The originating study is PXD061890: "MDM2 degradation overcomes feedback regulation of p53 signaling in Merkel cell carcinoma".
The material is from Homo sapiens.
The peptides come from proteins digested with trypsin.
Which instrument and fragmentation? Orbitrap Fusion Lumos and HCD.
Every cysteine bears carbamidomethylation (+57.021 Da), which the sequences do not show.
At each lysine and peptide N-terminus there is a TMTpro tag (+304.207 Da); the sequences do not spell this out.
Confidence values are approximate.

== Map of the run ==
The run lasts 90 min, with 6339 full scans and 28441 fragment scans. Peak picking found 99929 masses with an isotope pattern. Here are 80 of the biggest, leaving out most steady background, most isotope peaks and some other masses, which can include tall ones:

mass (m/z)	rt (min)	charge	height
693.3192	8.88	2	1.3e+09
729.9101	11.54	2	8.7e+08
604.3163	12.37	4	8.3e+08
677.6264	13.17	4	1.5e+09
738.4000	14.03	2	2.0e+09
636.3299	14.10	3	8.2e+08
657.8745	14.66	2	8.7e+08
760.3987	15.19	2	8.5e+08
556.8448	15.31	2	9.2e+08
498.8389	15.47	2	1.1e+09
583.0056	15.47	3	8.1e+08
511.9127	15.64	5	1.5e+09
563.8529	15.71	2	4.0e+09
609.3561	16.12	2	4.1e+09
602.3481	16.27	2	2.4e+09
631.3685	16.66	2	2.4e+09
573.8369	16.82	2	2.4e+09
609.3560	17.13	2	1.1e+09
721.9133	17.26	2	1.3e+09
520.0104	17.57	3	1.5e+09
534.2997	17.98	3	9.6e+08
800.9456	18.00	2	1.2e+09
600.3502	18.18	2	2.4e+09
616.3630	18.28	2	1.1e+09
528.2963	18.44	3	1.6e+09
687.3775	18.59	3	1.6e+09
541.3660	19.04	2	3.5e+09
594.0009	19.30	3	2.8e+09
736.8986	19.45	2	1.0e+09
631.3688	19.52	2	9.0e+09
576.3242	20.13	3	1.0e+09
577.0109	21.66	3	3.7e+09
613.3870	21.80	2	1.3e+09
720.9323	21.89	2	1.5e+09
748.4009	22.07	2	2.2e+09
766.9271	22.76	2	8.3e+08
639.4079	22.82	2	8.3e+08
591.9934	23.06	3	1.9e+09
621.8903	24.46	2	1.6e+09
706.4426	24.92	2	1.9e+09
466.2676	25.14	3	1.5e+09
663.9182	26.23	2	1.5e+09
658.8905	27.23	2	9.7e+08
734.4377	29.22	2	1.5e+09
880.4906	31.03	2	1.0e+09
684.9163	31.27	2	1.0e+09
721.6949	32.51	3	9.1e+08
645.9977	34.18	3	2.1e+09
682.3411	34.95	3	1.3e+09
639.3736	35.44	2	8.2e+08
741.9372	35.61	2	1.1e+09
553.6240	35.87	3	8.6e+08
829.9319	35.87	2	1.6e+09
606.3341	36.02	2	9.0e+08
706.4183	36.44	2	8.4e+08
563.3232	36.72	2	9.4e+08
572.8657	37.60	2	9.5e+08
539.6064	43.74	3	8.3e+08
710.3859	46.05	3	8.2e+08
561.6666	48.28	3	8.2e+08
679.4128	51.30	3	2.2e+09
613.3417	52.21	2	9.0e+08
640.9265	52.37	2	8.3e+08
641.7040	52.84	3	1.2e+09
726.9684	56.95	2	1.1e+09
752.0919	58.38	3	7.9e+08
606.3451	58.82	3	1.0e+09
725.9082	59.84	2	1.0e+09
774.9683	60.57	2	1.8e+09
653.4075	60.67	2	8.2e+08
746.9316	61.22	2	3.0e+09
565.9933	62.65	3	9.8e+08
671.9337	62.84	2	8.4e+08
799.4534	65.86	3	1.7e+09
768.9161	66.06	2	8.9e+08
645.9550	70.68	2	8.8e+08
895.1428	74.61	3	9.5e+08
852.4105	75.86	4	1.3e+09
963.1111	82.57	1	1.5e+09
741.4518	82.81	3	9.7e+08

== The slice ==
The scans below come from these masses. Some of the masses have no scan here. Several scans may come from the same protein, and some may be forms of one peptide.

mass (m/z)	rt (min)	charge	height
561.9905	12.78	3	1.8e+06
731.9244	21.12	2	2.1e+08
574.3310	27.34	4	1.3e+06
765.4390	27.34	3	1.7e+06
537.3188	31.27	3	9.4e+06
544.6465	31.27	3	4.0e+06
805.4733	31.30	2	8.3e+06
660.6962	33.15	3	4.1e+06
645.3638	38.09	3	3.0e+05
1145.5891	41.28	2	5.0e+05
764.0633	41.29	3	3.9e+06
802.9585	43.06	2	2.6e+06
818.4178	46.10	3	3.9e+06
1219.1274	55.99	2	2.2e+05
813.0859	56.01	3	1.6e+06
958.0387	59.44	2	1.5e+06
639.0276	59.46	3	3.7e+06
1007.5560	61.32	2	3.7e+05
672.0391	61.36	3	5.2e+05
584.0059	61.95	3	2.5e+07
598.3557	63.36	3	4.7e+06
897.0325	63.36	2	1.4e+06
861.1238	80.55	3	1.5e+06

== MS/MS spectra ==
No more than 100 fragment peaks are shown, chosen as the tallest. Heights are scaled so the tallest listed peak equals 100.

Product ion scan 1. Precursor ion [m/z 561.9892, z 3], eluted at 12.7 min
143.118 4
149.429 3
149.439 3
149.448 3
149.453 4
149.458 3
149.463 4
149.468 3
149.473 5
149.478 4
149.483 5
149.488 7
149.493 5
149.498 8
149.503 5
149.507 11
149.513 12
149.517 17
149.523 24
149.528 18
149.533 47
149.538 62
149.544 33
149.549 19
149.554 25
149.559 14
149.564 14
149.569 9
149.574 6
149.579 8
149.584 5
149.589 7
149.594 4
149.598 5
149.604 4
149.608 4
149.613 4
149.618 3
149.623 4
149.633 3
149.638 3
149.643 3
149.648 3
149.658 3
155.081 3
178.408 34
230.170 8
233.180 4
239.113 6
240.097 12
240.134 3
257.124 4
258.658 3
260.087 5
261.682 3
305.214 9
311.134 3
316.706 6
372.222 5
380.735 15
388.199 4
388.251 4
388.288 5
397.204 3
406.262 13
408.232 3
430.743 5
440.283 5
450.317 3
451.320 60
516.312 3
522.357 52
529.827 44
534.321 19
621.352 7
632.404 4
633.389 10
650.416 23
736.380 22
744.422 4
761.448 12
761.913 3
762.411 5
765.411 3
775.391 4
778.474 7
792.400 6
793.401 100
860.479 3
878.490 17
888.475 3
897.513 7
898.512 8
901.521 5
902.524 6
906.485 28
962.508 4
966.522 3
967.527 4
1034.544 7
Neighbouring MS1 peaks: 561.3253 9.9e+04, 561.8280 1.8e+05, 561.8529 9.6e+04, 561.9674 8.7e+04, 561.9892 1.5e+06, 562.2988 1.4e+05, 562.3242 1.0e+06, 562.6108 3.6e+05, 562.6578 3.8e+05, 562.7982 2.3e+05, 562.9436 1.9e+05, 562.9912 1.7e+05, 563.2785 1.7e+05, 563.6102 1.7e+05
Peak assignments:
451.32	y1
522.36	y2
261.68	y2^2
650.42	y3
778.47	y4
406.26	b1
534.32	b2
621.35	b3
736.38	b4
793.40	b5
906.49	b6
1034.54	b7
632.40	y3-H2O
633.39	y3-NH3
761.45	y4-NH3
516.31	b2-H2O
775.39	b5-H2O
888.48	b6-H2O
765.41	a5
878.49	a6
260.09	int. SDG
305.21	whole tag
Possible sequences:
  TQSDGIQQAK (prob. 99%)
Protein: Protein cereblon (CRBN, Q96SW2)

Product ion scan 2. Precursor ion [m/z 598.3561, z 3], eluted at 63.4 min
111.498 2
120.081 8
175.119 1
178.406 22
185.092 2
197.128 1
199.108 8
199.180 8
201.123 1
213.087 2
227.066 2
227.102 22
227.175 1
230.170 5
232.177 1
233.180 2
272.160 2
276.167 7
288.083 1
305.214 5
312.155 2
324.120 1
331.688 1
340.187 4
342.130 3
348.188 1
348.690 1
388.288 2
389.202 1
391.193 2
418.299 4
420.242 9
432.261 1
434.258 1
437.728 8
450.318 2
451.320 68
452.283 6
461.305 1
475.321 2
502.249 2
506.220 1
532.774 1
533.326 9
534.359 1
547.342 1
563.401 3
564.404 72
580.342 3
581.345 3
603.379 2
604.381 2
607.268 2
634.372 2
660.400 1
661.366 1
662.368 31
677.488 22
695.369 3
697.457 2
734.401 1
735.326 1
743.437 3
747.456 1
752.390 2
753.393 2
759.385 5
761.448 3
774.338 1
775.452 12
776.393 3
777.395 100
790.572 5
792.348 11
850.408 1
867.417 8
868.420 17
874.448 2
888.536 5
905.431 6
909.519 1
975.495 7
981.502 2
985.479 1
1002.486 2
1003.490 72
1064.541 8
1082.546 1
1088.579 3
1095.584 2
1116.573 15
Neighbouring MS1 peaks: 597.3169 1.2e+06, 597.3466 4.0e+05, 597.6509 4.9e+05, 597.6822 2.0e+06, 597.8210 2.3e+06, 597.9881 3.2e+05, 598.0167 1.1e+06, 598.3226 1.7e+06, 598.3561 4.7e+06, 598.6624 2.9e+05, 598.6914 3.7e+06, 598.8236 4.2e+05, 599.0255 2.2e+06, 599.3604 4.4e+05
Peak assignments:
451.32	y1
564.40	y2
677.49	y3
790.57	y4
420.24	b1
533.33	b2
662.37	b3
777.40	b4
874.45	b5
1003.49	b6
1116.57	b7
759.39	b4-H2O
985.48	b6-H2O
634.37	a3
975.50	a6
1088.58	a7
185.09	int. DP-CO
199.11	int. PE-CO
199.18	int. LI-CO
213.09	int. DP
227.10	int. PE
227.18	int. LI
324.12	int. EDP-H2O
340.19	int. PEL
342.13	int. EDP
305.21	whole tag
Possible sequences:
  DIEDPELIIK (prob. 99%)
Protein: Osmosensitive cation channel TMEM63C (TMEM63C, Q9P1W3)

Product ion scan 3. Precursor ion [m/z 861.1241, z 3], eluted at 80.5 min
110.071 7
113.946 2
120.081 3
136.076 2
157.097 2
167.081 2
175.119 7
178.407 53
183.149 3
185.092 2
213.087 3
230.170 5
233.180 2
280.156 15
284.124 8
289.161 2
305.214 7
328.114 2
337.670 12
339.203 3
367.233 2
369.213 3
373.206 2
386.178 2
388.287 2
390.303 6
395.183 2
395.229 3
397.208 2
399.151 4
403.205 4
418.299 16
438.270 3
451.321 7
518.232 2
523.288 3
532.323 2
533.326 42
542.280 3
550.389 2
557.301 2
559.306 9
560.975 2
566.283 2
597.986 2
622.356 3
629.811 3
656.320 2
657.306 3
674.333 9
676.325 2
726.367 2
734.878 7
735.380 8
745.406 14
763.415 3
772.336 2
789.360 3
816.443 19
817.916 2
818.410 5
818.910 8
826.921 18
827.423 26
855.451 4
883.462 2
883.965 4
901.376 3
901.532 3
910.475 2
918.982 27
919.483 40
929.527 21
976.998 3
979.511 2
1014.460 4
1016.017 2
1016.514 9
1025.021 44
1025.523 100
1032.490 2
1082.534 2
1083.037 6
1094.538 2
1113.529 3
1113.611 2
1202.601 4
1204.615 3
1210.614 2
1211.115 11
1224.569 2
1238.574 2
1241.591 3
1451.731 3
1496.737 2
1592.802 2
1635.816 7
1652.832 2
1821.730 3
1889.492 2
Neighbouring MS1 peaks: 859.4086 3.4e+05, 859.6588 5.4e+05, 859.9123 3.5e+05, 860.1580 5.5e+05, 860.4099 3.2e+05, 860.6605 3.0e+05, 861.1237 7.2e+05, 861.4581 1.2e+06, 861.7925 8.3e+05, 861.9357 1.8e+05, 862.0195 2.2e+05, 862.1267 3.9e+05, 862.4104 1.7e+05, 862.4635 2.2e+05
Peak assignments:
175.12	y1
289.16	y2
403.21	y3
559.31	y4
280.16	y4^2
674.33	y5
337.67	y5^2
789.36	y6
395.18	y6^2
629.81	y10^2
734.88	y12^2
1652.83	y14
826.92	y14^2
883.46	y15^2
918.98	y16^2
1025.02	y18^2
1082.53	y19^2
418.30	b1
533.33	b2
745.41	b4
816.44	b5
929.53	b6
1113.61	b8
386.18	y3-NH3
542.28	y4-NH3
656.32	y5-H2O
657.31	y5-NH3
772.34	y6-NH3
901.38	y7-NH3
1014.46	y8-NH3
1113.53	y9-NH3
1241.59	y10-NH3
1451.73	y12-NH3
726.37	y12-NH3^2
1635.82	y14-NH3
817.92	y14-H2O^2
818.41	y14-NH3^2
910.48	y16-NH3^2
1016.02	y18-H2O^2
1016.51	y18-NH3^2
390.30	a1
901.53	a6
855.45	parent-NH3^3
157.10	int. PS-CO
167.08	int. PS-H2O
185.09	int. PS
213.09	int. DP
284.12	int. PDA
328.11	int. DPD
339.20	int. PIQ
369.21	int. AIPS
395.23	int. IPSP
397.21	int. PDAI
399.15	int. DPDA
438.27	int. PIQV
523.29	int. PSPIQ
622.36	int. PSPIQV
305.21	whole tag
735.38	y12^2+i
818.91	y14-NH3^2+i
827.42	y14^2+i
883.97	y15^2+i
919.48	y16^2+i
1025.52	y18^2+i
Possible sequences:
  LDPDAIPSPIQVIEDDRNNR (prob. 99%)
Protein: Protein transport protein Sec24C (SEC24C, P53992)

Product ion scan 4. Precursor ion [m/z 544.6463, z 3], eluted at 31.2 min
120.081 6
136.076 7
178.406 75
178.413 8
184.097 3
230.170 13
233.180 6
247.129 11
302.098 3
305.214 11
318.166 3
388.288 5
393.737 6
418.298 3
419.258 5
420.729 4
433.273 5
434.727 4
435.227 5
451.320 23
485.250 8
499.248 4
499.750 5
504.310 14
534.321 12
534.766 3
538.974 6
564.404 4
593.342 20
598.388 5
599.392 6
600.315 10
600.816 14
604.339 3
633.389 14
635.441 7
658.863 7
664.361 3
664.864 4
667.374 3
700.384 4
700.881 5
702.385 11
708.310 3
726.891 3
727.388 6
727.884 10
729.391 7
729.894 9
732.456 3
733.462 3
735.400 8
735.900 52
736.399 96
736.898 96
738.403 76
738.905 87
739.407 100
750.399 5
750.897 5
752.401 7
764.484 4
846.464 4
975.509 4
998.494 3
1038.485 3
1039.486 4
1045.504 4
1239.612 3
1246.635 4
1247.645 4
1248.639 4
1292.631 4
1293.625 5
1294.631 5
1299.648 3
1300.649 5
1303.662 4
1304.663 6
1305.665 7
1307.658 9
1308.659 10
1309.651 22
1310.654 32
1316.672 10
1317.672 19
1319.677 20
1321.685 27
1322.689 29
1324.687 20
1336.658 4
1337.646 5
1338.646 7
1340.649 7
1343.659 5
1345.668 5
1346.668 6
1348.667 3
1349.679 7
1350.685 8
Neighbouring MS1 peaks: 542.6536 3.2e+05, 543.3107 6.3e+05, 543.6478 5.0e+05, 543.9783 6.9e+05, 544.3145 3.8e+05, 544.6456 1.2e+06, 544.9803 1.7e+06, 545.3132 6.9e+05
Peak assignments:
451.32	y1
564.40	y2
635.44	y3
393.74	y4^2
419.26	b1
604.34	b3
846.46	b5
538.97	parent-NH3^3
305.21	whole tag
Possible sequences:
  NQGIEEALK with a sodium ion in place of a proton (+21.982 Da) (unlocalised) (prob. 40%)
Protein: Vinculin (VCL, P18206), if the peptide is right

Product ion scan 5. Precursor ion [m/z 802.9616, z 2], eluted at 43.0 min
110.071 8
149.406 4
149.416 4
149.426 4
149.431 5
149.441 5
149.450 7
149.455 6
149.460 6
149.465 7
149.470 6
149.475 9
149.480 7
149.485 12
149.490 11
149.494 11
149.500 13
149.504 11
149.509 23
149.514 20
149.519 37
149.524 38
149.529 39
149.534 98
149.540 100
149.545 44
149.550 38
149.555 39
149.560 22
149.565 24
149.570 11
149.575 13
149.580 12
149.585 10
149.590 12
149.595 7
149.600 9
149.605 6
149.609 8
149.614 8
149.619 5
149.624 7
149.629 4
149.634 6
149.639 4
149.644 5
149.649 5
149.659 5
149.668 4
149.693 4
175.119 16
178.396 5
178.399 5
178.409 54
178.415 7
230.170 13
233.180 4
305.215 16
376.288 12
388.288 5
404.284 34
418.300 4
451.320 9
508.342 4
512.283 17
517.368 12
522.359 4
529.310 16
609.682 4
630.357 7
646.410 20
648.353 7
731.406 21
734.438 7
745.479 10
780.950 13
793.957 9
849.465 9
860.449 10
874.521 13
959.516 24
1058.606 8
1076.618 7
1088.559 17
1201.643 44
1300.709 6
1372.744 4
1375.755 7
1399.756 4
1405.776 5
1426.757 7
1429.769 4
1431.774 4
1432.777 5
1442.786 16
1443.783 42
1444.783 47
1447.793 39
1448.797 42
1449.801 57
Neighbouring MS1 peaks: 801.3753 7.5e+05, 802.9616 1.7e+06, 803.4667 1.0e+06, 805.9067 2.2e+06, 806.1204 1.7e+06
Peak assignments:
175.12	y1
529.31	y5
630.36	y6
731.41	y7
860.45	y8
959.52	y9
1088.56	y10
1201.64	y11
404.28	b1
517.37	b2
646.41	b3
745.48	b4
874.52	b5
1076.62	b7
512.28	y5-NH3
1058.61	b7-H2O
376.29	a1
793.96	parent-H2O^2
305.22	whole tag
Possible sequences:
  VLEVETTPGSLR (prob. 99%)
Protein: DNA helicase MCM9 (MCM9, Q9NXL9)

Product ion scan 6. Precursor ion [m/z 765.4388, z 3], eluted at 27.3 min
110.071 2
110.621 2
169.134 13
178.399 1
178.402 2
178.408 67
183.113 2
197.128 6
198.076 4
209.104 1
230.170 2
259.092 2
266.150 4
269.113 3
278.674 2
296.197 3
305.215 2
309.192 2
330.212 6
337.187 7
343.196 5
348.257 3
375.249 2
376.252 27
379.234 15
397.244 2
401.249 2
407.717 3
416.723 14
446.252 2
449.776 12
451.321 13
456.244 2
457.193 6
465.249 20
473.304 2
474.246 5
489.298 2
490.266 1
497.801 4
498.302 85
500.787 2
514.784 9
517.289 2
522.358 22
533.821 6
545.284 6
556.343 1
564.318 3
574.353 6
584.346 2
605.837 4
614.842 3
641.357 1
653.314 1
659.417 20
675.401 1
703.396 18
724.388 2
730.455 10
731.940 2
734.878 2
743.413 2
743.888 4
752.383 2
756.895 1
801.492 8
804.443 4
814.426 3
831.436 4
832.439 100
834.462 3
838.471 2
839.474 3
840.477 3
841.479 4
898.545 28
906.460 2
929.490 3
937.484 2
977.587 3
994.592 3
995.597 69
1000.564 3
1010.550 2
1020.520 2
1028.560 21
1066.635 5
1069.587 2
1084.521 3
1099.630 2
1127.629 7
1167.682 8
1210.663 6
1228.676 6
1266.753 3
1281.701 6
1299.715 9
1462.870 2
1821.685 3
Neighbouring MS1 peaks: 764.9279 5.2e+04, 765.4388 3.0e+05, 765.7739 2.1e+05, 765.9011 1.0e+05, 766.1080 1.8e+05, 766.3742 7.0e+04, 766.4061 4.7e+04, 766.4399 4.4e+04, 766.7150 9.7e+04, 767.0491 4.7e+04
Peak assignments:
451.32	y1
522.36	y2
659.42	y3
330.21	y3^2
730.46	y4
801.49	y5
401.25	y5^2
898.55	y6
449.78	y6^2
995.60	y7
498.30	y7^2
1066.64	y8
533.82	y8^2
1167.68	y9
584.35	y9^2
1266.75	y10
1462.87	y12
731.94	y12^2
376.25	b1
473.30	b2
574.35	b3
703.40	b4
832.44	b5
929.49	b6
1028.56	b7
1127.63	b8
1228.68	b9
1299.72	b10
556.34	b3-H2O
814.43	b5-H2O
1010.55	b7-H2O
1210.66	b9-H2O
1281.70	b10-H2O
348.26	a1
675.40	a4
804.44	a5
1000.56	a7
1099.63	a8
169.13	int. PV-CO
197.13	int. PV
209.10	int. AH
259.09	int. EE
266.15	int. APP
296.20	int. PVV
337.19	int. APPA
397.24	int. PVVT
457.19	int. PTEE
474.25	int. PPAAH
545.28	int. PPAAHA
653.31	int. PTEEPV
110.07	immonium H
305.22	whole tag
Possible sequences:
  APTEEPVVTAPPAAHAK (prob. 99%)
Protein: Angiomotin-like protein 2 (AMOTL2, Q9Y2J4)

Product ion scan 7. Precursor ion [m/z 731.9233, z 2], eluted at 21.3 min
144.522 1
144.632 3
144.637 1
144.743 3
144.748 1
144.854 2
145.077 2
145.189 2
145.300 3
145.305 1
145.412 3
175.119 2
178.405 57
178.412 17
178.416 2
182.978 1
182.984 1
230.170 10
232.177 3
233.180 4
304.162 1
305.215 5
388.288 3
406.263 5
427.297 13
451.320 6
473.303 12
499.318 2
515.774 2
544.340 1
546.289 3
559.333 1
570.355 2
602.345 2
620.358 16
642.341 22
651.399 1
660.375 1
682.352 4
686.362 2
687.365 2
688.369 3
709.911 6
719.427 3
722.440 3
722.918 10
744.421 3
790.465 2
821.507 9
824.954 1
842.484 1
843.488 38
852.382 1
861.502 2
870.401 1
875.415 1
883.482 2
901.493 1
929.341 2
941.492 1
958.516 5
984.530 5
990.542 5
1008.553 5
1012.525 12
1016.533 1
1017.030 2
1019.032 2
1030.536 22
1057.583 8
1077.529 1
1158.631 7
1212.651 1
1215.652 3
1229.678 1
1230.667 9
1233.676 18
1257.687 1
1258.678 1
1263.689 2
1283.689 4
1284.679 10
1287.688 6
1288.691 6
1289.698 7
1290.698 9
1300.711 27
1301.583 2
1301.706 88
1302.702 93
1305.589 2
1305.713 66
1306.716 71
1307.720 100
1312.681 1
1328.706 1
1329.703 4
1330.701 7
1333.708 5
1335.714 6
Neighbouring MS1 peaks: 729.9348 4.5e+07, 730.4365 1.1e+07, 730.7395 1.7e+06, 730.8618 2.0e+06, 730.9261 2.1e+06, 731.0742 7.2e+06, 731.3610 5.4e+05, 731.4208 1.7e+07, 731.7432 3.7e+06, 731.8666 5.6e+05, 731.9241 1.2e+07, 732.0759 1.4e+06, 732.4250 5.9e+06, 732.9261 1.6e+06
Peak assignments:
451.32	y1
602.35	y2
744.42	y4
843.49	y5
958.52	y6
1057.58	y7
406.26	b1
620.36	b3
719.43	b4
790.47	b5
861.50	b6
1012.53	b7
941.49	y6-NH3
984.53	a7
722.92	parent-H2O^2
305.22	whole tag
Possible sequences:
  TVDVAAEK plus a sodium ion in place of a proton (+21.982 Da), site not determined (prob. 40%)
Protein: SAP domain-containing ribonucleoprotein (SARNP, P82979), if the peptide is right

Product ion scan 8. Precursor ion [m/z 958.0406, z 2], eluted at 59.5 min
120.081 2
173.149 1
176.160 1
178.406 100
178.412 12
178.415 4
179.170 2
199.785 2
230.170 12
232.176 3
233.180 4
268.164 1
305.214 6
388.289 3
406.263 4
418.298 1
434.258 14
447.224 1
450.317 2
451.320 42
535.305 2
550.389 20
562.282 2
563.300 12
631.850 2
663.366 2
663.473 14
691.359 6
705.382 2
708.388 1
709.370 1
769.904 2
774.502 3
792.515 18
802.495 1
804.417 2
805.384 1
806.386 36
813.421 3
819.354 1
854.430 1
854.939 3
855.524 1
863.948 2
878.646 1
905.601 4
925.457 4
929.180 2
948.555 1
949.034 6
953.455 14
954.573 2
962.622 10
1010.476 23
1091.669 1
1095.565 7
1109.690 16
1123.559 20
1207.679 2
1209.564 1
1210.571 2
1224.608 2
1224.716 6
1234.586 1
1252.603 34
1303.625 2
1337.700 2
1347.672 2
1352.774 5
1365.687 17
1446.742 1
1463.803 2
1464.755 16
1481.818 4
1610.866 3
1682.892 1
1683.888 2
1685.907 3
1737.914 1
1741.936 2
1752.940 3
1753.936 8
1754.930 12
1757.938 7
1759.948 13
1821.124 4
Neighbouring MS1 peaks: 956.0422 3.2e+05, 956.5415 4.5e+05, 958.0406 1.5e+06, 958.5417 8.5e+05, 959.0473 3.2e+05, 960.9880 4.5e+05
Peak assignments:
451.32	y1
550.39	y2
663.47	y3
792.52	y4
905.60	y5
962.62	y6
1109.69	y7
1224.72	y8
1352.77	y9
1481.82	y10
434.26	b1
563.30	b2
691.36	b3
806.39	b4
953.46	b5
1010.48	b6
1123.56	b7
1252.60	b8
1365.69	b9
1464.76	b10
774.50	y4-H2O
1463.80	y10-H2O
1234.59	b8-H2O
1347.67	b9-H2O
1446.74	b10-H2O
406.26	a1
535.31	a2
663.37	a3
925.46	a5
1095.57	a7
1224.61	a8
1337.70	a9
949.03	parent-H2O^2
447.22	int. FGIE
120.08	immonium F
305.21	whole tag
Possible sequences:
  EEQDFGIEIVK (prob. 99%)
Protein: Protein cereblon (CRBN, Q96SW2)

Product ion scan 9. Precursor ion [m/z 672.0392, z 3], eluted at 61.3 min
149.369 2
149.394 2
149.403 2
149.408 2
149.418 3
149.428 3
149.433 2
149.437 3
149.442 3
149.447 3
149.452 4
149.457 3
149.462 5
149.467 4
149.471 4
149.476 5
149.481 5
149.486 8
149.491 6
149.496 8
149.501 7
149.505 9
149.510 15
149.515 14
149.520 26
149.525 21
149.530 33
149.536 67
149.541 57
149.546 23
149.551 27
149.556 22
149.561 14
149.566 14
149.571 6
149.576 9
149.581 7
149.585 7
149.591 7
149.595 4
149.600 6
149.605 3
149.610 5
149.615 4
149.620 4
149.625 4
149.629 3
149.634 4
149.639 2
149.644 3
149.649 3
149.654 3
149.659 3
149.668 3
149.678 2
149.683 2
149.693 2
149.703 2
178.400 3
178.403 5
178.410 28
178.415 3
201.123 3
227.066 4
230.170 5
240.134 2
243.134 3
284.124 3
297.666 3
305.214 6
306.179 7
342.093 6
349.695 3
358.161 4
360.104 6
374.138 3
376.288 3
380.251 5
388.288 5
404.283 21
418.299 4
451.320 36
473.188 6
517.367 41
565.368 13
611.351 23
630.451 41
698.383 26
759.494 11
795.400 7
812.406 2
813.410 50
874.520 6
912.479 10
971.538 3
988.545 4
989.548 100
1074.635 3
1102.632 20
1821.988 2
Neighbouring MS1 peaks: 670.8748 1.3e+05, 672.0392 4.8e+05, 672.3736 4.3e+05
Peak assignments:
451.32	y1
611.35	y2
306.18	y2^2
698.38	y3
349.70	y3^2
813.41	y4
912.48	y5
404.28	b1
517.37	b2
630.45	b3
759.49	b4
874.52	b5
989.55	b6
1102.63	b7
297.67	y2-NH3^2
795.40	y4-H2O
971.54	b6-H2O
376.29	a1
1074.64	a7
342.09	int. EDD-H2O
358.16	int. LED
360.10	int. EDD
473.19	int. LEDD
305.21	whole tag
Possible sequences:
  VILEDDLVDSCK (prob. 99%)
Protein: DNA helicase MCM9 (MCM9, Q9NXL9)

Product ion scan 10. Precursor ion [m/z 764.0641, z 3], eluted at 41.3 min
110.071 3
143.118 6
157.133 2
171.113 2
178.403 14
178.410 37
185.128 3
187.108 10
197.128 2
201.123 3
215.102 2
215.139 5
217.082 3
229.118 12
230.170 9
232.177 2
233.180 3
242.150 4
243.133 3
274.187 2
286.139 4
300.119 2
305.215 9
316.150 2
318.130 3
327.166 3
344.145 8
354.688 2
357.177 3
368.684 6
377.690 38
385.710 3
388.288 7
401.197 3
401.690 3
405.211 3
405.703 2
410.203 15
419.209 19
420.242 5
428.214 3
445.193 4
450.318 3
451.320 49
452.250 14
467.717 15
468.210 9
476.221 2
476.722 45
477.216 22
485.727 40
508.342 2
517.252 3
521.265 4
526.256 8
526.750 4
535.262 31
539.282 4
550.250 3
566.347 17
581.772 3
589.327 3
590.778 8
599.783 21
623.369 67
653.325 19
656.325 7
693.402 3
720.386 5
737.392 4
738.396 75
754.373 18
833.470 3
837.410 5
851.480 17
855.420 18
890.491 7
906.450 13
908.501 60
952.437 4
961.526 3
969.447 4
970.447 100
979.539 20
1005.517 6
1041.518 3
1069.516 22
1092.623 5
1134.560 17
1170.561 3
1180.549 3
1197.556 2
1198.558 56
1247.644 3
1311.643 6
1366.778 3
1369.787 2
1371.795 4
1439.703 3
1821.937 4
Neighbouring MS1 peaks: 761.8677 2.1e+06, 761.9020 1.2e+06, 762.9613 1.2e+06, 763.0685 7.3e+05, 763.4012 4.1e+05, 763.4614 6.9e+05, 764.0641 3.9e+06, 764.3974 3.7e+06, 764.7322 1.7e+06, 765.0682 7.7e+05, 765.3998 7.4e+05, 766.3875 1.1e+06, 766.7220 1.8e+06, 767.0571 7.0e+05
Peak assignments:
451.32	y1
566.35	y2
623.37	y3
738.40	y4
851.48	y5
908.50	y6
979.54	y7
1092.62	y8
452.25	b1
539.28	b2
653.33	b3
754.37	b4
855.42	b5
970.45	b6
1069.52	b7
1198.56	b8
1311.64	b9
1439.70	b11
720.39	y4-H2O
833.47	y5-H2O
890.49	y6-H2O
961.53	y7-H2O
589.33	b3-CH4SO
837.41	b5-H2O
906.45	b6-CH4SO
952.44	b6-H2O
1005.52	b7-CH4SO
1134.56	b8-CH4SO
1180.55	b8-H2O
1247.64	b9-CH4SO
1041.52	a7
1170.56	a8
143.12	int. GL-CO
157.13	int. LA-CO
171.11	int. GL
185.13	int. LA
187.11	int. DV-CO
201.12	int. VE-CO
215.10	int. DV
215.14	int. EL-CO
217.08	int. TD
229.12	int. VE
242.15	int. LAG
243.13	int. EL
286.14	int. GLD
300.12	int. TTD-H2O
316.15	int. TDV
318.13	int. TTD
344.15	int. DVE
357.18	int. AGLD
445.19	int. TDVE
305.22	whole tag
Possible sequences:
  M[Oxidation]SNTTDVELAGLDGDK (prob. 99%)
Protein: Protein transport protein Sec24C (SEC24C, P53992)

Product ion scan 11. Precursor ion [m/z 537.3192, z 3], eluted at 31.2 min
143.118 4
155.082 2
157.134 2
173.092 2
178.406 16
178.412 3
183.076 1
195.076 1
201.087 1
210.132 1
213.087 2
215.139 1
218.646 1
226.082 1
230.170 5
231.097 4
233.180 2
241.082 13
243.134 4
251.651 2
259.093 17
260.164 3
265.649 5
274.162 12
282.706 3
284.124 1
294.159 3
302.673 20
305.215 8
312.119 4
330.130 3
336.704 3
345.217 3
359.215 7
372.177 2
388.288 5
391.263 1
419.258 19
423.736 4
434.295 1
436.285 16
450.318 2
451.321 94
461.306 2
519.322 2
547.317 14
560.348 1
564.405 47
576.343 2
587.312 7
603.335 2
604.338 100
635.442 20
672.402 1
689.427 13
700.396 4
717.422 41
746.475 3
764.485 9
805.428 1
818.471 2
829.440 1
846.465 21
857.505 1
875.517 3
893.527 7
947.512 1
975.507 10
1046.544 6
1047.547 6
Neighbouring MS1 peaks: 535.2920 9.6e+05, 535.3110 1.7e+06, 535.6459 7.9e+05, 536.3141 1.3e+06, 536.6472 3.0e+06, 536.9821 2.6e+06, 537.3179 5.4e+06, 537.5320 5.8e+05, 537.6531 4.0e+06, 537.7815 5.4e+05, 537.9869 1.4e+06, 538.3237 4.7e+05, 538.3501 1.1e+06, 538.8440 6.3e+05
Peak assignments:
451.32	y1
564.41	y2
282.71	y2^2
635.44	y3
764.49	y4
893.53	y5
419.26	b1
547.32	b2
604.34	b3
717.42	b4
846.47	b5
975.51	b6
1046.54	b7
434.30	y1-NH3
746.48	y4-H2O
875.52	y5-H2O
587.31	b3-NH3
700.40	b4-NH3
829.44	b5-NH3
391.26	a1
519.32	a2
576.34	a3
689.43	a4
818.47	a5
947.51	a6
173.09	int. EA-CO
183.08	int. EA-H2O
201.09	int. EA
215.14	int. IE-CO
231.10	int. EE-CO
241.08	int. EE-H2O
243.13	int. IE
259.09	int. EE
312.12	int. EEA-H2O
330.13	int. EEA
372.18	int. IEE
305.22	whole tag
1047.55	b7+i
Possible sequences:
  NQGIEEALK (prob. 99%)
Protein: Vinculin (VCL, P18206)

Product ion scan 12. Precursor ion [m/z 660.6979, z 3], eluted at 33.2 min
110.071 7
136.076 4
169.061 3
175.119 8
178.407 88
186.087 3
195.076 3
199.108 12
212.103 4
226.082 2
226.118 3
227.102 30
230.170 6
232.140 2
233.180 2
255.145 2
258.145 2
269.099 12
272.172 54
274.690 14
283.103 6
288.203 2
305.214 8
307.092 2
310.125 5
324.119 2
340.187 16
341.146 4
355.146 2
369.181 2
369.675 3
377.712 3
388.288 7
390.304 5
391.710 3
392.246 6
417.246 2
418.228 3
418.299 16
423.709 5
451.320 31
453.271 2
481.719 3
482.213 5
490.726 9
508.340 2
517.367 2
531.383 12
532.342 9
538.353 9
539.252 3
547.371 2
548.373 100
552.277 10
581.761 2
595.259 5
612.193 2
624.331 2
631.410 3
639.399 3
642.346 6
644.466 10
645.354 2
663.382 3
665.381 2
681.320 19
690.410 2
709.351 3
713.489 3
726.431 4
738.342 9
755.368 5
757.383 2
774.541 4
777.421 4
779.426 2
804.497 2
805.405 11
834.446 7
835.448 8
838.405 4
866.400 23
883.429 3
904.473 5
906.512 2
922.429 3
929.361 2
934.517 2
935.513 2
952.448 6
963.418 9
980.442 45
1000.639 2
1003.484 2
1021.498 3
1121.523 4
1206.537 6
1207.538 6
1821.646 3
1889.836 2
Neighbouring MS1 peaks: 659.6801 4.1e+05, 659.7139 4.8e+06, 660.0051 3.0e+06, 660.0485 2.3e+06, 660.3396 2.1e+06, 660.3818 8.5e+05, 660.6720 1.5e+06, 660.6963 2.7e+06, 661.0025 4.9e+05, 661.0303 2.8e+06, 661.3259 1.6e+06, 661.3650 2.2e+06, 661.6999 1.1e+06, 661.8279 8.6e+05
Peak assignments:
451.32	y1
548.37	y2
274.69	y2^2
774.54	y4
1000.64	y6
392.25	b1
552.28	b2
681.32	b3
738.34	b4
866.40	b5
980.44	b6
1206.54	b8
963.42	b6-NH3
838.41	a5
952.45	a6
340.19	int. PEL
341.15	int. NPE
453.27	int. PELL
305.21	whole tag
1207.54	b8+i
Possible sequences:
  SCEGQNPELLPK (prob. 99%)
Protein: Anillin (ANLN, Q9NQW6)

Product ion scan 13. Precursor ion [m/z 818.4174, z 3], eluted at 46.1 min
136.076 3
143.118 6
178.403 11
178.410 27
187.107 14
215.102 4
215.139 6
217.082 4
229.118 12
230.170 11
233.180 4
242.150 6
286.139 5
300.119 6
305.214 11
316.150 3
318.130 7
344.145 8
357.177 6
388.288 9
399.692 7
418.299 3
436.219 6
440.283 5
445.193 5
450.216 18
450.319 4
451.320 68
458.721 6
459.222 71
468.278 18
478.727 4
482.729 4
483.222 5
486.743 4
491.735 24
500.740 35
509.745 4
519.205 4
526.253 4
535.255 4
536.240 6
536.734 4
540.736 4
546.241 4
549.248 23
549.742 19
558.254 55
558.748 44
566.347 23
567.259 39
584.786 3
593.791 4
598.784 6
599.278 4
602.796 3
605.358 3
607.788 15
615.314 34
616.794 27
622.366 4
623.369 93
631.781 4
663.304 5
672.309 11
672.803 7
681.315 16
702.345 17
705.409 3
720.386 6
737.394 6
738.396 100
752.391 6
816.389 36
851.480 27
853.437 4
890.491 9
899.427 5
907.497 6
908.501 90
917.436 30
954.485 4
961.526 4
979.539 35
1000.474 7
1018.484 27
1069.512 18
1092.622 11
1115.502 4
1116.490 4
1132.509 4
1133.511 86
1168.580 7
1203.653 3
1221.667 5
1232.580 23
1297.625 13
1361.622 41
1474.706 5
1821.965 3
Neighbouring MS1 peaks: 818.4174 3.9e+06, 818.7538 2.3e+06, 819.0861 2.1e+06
Relative to scan 10, this peptide measures about 163.06 Da heavier. The peaks in common include scan 10's y1, y2, y3, y4, y5, y6, y7 and y8. Moved by the same mass: that scan's b1 to 615.31 (b2 here), b2 to 702.35 (b3 here), b3 to 816.39 (b4 here), b4 to 917.44 (b5 here), b5 to 1018.48 (b6 here).
Peak assignments:
451.32	y1
566.35	y2
623.37	y3
738.40	y4
851.48	y5
908.50	y6
979.54	y7
1092.62	y8
1221.67	y9
468.28	b1
615.31	b2
702.35	b3
816.39	b4
917.44	b5
1018.48	b6
1133.51	b7
1232.58	b8
1361.62	b9
1474.71	b10
605.36	y3-H2O
720.39	y4-H2O
890.49	y6-H2O
961.53	y7-H2O
1203.65	y9-H2O
752.39	b4-CH4SO
853.44	b5-CH4SO
899.43	b5-H2O
954.49	b6-CH4SO
1000.47	b6-H2O
1069.51	b7-CH4SO
1115.50	b7-H2O
1116.49	b7-NH3
1168.58	b8-CH4SO
1297.63	b9-CH4SO
440.28	a1
187.11	int. DV-CO
215.10	int. DV
217.08	int. TD
229.12	int. VE
242.15	int. LAG
286.14	int. GLD
300.12	int. TTD-H2O
316.15	int. TDV
318.13	int. TTD
344.15	int. DVE
357.18	int. AGLD
445.19	int. TDVE
136.08	immonium Y
305.21	whole tag
Possible sequences:
  YM[Oxidation]SNTTDVELAGLDGDK (prob. 99%)
Protein: Protein transport protein Sec24C (SEC24C, P53992)

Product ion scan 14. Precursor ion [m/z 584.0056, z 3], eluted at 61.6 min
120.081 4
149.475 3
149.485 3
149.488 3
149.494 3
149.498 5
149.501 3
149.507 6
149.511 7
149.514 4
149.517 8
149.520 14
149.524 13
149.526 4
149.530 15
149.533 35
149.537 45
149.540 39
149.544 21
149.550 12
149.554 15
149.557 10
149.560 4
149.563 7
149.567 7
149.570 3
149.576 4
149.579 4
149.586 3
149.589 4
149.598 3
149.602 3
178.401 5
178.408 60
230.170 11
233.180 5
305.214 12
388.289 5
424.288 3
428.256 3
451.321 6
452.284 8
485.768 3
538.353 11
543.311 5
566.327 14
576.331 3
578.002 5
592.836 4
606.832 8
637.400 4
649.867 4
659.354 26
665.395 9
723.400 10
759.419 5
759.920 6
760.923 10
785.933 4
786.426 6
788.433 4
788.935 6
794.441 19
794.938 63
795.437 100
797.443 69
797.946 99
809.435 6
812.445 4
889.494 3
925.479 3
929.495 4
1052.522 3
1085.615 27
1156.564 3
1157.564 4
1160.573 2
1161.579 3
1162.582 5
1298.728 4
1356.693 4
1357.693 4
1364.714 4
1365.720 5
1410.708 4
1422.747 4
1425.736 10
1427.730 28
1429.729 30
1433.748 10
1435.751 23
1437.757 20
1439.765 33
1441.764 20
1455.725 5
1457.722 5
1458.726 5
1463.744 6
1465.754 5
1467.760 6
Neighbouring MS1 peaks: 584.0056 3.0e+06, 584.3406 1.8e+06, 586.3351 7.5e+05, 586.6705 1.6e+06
Peak assignments:
451.32	y1
538.35	y2
889.49	y5
1085.62	y7
543.31	y7^2
1298.73	y9
649.87	y9^2
452.28	b1
566.33	b2
665.40	b3
424.29	a1
637.40	a3
578.00	parent-H2O^3
120.08	immonium F
305.21	whole tag
Possible sequences:
  FNVPVSLESK + a sodium ion in place of a proton (+21.982 Da) (site open) (prob. 40%)
Protein: SAP domain-containing ribonucleoprotein (SARNP, P82979), if the peptide is right

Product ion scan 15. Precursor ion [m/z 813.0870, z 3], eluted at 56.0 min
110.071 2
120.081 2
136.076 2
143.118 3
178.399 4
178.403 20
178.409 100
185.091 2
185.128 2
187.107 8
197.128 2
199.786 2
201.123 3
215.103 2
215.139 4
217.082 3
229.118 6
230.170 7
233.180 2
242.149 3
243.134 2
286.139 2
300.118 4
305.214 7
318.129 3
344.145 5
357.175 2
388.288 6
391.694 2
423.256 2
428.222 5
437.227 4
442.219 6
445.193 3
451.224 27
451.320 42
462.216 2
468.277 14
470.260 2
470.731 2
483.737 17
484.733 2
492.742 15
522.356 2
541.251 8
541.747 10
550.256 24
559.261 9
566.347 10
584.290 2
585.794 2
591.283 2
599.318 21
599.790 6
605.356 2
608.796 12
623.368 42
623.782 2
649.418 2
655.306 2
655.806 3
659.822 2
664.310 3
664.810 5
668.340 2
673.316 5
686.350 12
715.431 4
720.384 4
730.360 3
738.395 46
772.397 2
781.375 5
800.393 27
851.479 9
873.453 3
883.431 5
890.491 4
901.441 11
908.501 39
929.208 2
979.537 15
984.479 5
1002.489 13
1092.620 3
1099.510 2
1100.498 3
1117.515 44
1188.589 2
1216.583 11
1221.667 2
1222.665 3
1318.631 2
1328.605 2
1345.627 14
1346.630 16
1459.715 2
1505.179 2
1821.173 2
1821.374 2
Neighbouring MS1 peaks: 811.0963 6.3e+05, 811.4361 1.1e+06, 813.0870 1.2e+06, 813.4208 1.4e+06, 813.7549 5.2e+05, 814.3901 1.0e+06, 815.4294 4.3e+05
Relative to scan 13, the neutral mass is about 15.99 Da lighter. Shared peaks include scan 13's y2, y3, y4, y5, y6, y7, y8 and y9. Moved by the same mass: scan 13's b2 to 599.32, b3 to 686.35, b4 to 800.39, b5 to 901.44, b6 to 1002.49.
Peak assignments:
451.32	y1
566.35	y2
623.37	y3
738.40	y4
851.48	y5
908.50	y6
979.54	y7
1092.62	y8
1221.67	y9
468.28	b1
599.32	b2
686.35	b3
800.39	b4
901.44	b5
1002.49	b6
1117.52	b7
1216.58	b8
1345.63	b9
605.36	y3-H2O
720.38	y4-H2O
890.49	y6-H2O
668.34	b3-H2O
883.43	b5-H2O
984.48	b6-H2O
1099.51	b7-H2O
1100.50	b7-NH3
1328.61	b9-NH3
772.40	a4
1188.59	a8
185.13	int. LA
187.11	int. DV-CO
201.12	int. VE-CO
215.10	int. DV
215.14	int. EL-CO
217.08	int. TD
229.12	int. VE
242.15	int. LAG
243.13	int. EL
286.14	int. GLD
300.12	int. TTD-H2O
318.13	int. TTD
344.15	int. DVE
357.18	int. AGLD
445.19	int. TDVE
136.08	immonium Y
305.21	whole tag
1222.67	y9+i
1346.63	b9+i
Possible sequences:
  YMSNTTDVELAGLDGDK (prob. 99%)
Protein: Protein transport protein Sec24C (SEC24C, P53992)

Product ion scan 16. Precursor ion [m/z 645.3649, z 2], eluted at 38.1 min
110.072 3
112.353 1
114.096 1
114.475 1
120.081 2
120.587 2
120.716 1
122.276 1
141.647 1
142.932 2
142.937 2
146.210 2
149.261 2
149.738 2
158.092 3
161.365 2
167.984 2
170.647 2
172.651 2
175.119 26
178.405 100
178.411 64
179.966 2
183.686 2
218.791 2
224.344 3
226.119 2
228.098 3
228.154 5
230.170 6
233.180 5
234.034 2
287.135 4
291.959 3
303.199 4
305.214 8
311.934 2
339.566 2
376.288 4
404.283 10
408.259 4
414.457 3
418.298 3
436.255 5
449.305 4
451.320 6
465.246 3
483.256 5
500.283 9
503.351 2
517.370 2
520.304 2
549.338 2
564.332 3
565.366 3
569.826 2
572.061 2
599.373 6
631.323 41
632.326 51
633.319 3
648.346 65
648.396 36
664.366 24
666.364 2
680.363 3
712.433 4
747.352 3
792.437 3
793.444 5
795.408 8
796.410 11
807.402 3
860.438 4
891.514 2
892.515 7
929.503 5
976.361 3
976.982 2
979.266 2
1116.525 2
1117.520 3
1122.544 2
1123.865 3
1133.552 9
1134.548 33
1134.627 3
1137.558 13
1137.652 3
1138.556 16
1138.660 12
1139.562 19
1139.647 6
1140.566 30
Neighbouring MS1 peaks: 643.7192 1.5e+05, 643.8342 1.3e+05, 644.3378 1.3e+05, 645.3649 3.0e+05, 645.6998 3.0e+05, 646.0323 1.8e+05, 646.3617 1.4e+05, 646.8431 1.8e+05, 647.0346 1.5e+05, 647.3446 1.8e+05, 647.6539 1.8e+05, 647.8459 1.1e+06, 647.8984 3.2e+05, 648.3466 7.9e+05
Peak assignments: no ion series assigned
Possible sequences: no reliable match

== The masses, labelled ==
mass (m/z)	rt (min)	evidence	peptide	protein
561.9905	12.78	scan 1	TQSDGIQQAK	CRBN
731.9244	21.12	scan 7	TVDVAAEK + a sodium ion in place of a proton (+21.982 Da) (site open) (only a guess)	SARNP, if the peptide is right
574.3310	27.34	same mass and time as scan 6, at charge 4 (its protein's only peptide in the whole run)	APTEEPVVTAPPAAHAK	AMOTL2 (rests on one peptide)
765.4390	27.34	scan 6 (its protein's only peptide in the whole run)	APTEEPVVTAPPAAHAK	AMOTL2 (rests on one peptide)
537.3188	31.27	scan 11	NQGIEEALK	VCL
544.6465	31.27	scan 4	NQGIEEALK with a sodium ion in place of a proton (+21.982 Da); the site is not settled (only a guess)	VCL, if the peptide is right
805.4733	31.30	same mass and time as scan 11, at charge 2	NQGIEEALK	VCL
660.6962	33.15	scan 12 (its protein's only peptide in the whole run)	SCEGQNPELLPK	ANLN (rests on one peptide)
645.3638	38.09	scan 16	unassigned	-
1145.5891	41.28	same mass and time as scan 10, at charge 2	M[Oxidation]SNTTDVELAGLDGDK	SEC24C
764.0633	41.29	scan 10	M[Oxidation]SNTTDVELAGLDGDK	SEC24C
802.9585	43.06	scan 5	VLEVETTPGSLR	MCM9
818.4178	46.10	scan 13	YM[Oxidation]SNTTDVELAGLDGDK	SEC24C
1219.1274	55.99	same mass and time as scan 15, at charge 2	YMSNTTDVELAGLDGDK	SEC24C
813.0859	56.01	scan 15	YMSNTTDVELAGLDGDK	SEC24C
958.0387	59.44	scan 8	EEQDFGIEIVK	CRBN
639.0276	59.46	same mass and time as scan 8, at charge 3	EEQDFGIEIVK	CRBN
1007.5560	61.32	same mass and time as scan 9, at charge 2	VILEDDLVDSCK	MCM9
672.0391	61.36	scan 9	VILEDDLVDSCK	MCM9
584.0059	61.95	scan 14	FNVPVSLESK, carrying a sodium ion in place of a proton (+21.982 Da) at an undetermined site (only a guess)	SARNP, if the peptide is right
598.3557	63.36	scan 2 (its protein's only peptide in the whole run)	DIEDPELIIK	TMEM63C (rests on one peptide)
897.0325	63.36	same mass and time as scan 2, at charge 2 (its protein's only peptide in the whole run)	DIEDPELIIK	TMEM63C (rests on one peptide)
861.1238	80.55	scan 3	LDPDAIPSPIQVIEDDRNNR	SEC24C

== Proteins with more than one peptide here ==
- Scans 1 and 8: 2 peptides of Protein cereblon (CRBN, Q96SW2). These scans cover residues 146-156 and 172-181 of its 442 residues.
- Scans 3, 10, 13 and 15: 3 peptides of Protein transport protein Sec24C (SEC24C, P53992). These scans cover residues 321-340 and 771-787 of its 1094 residues.
- Scans 5 and 9: 2 peptides of DNA helicase MCM9 (MCM9, Q9NXL9). These scans cover residues 222-233 and 667-678 of its 1143 residues.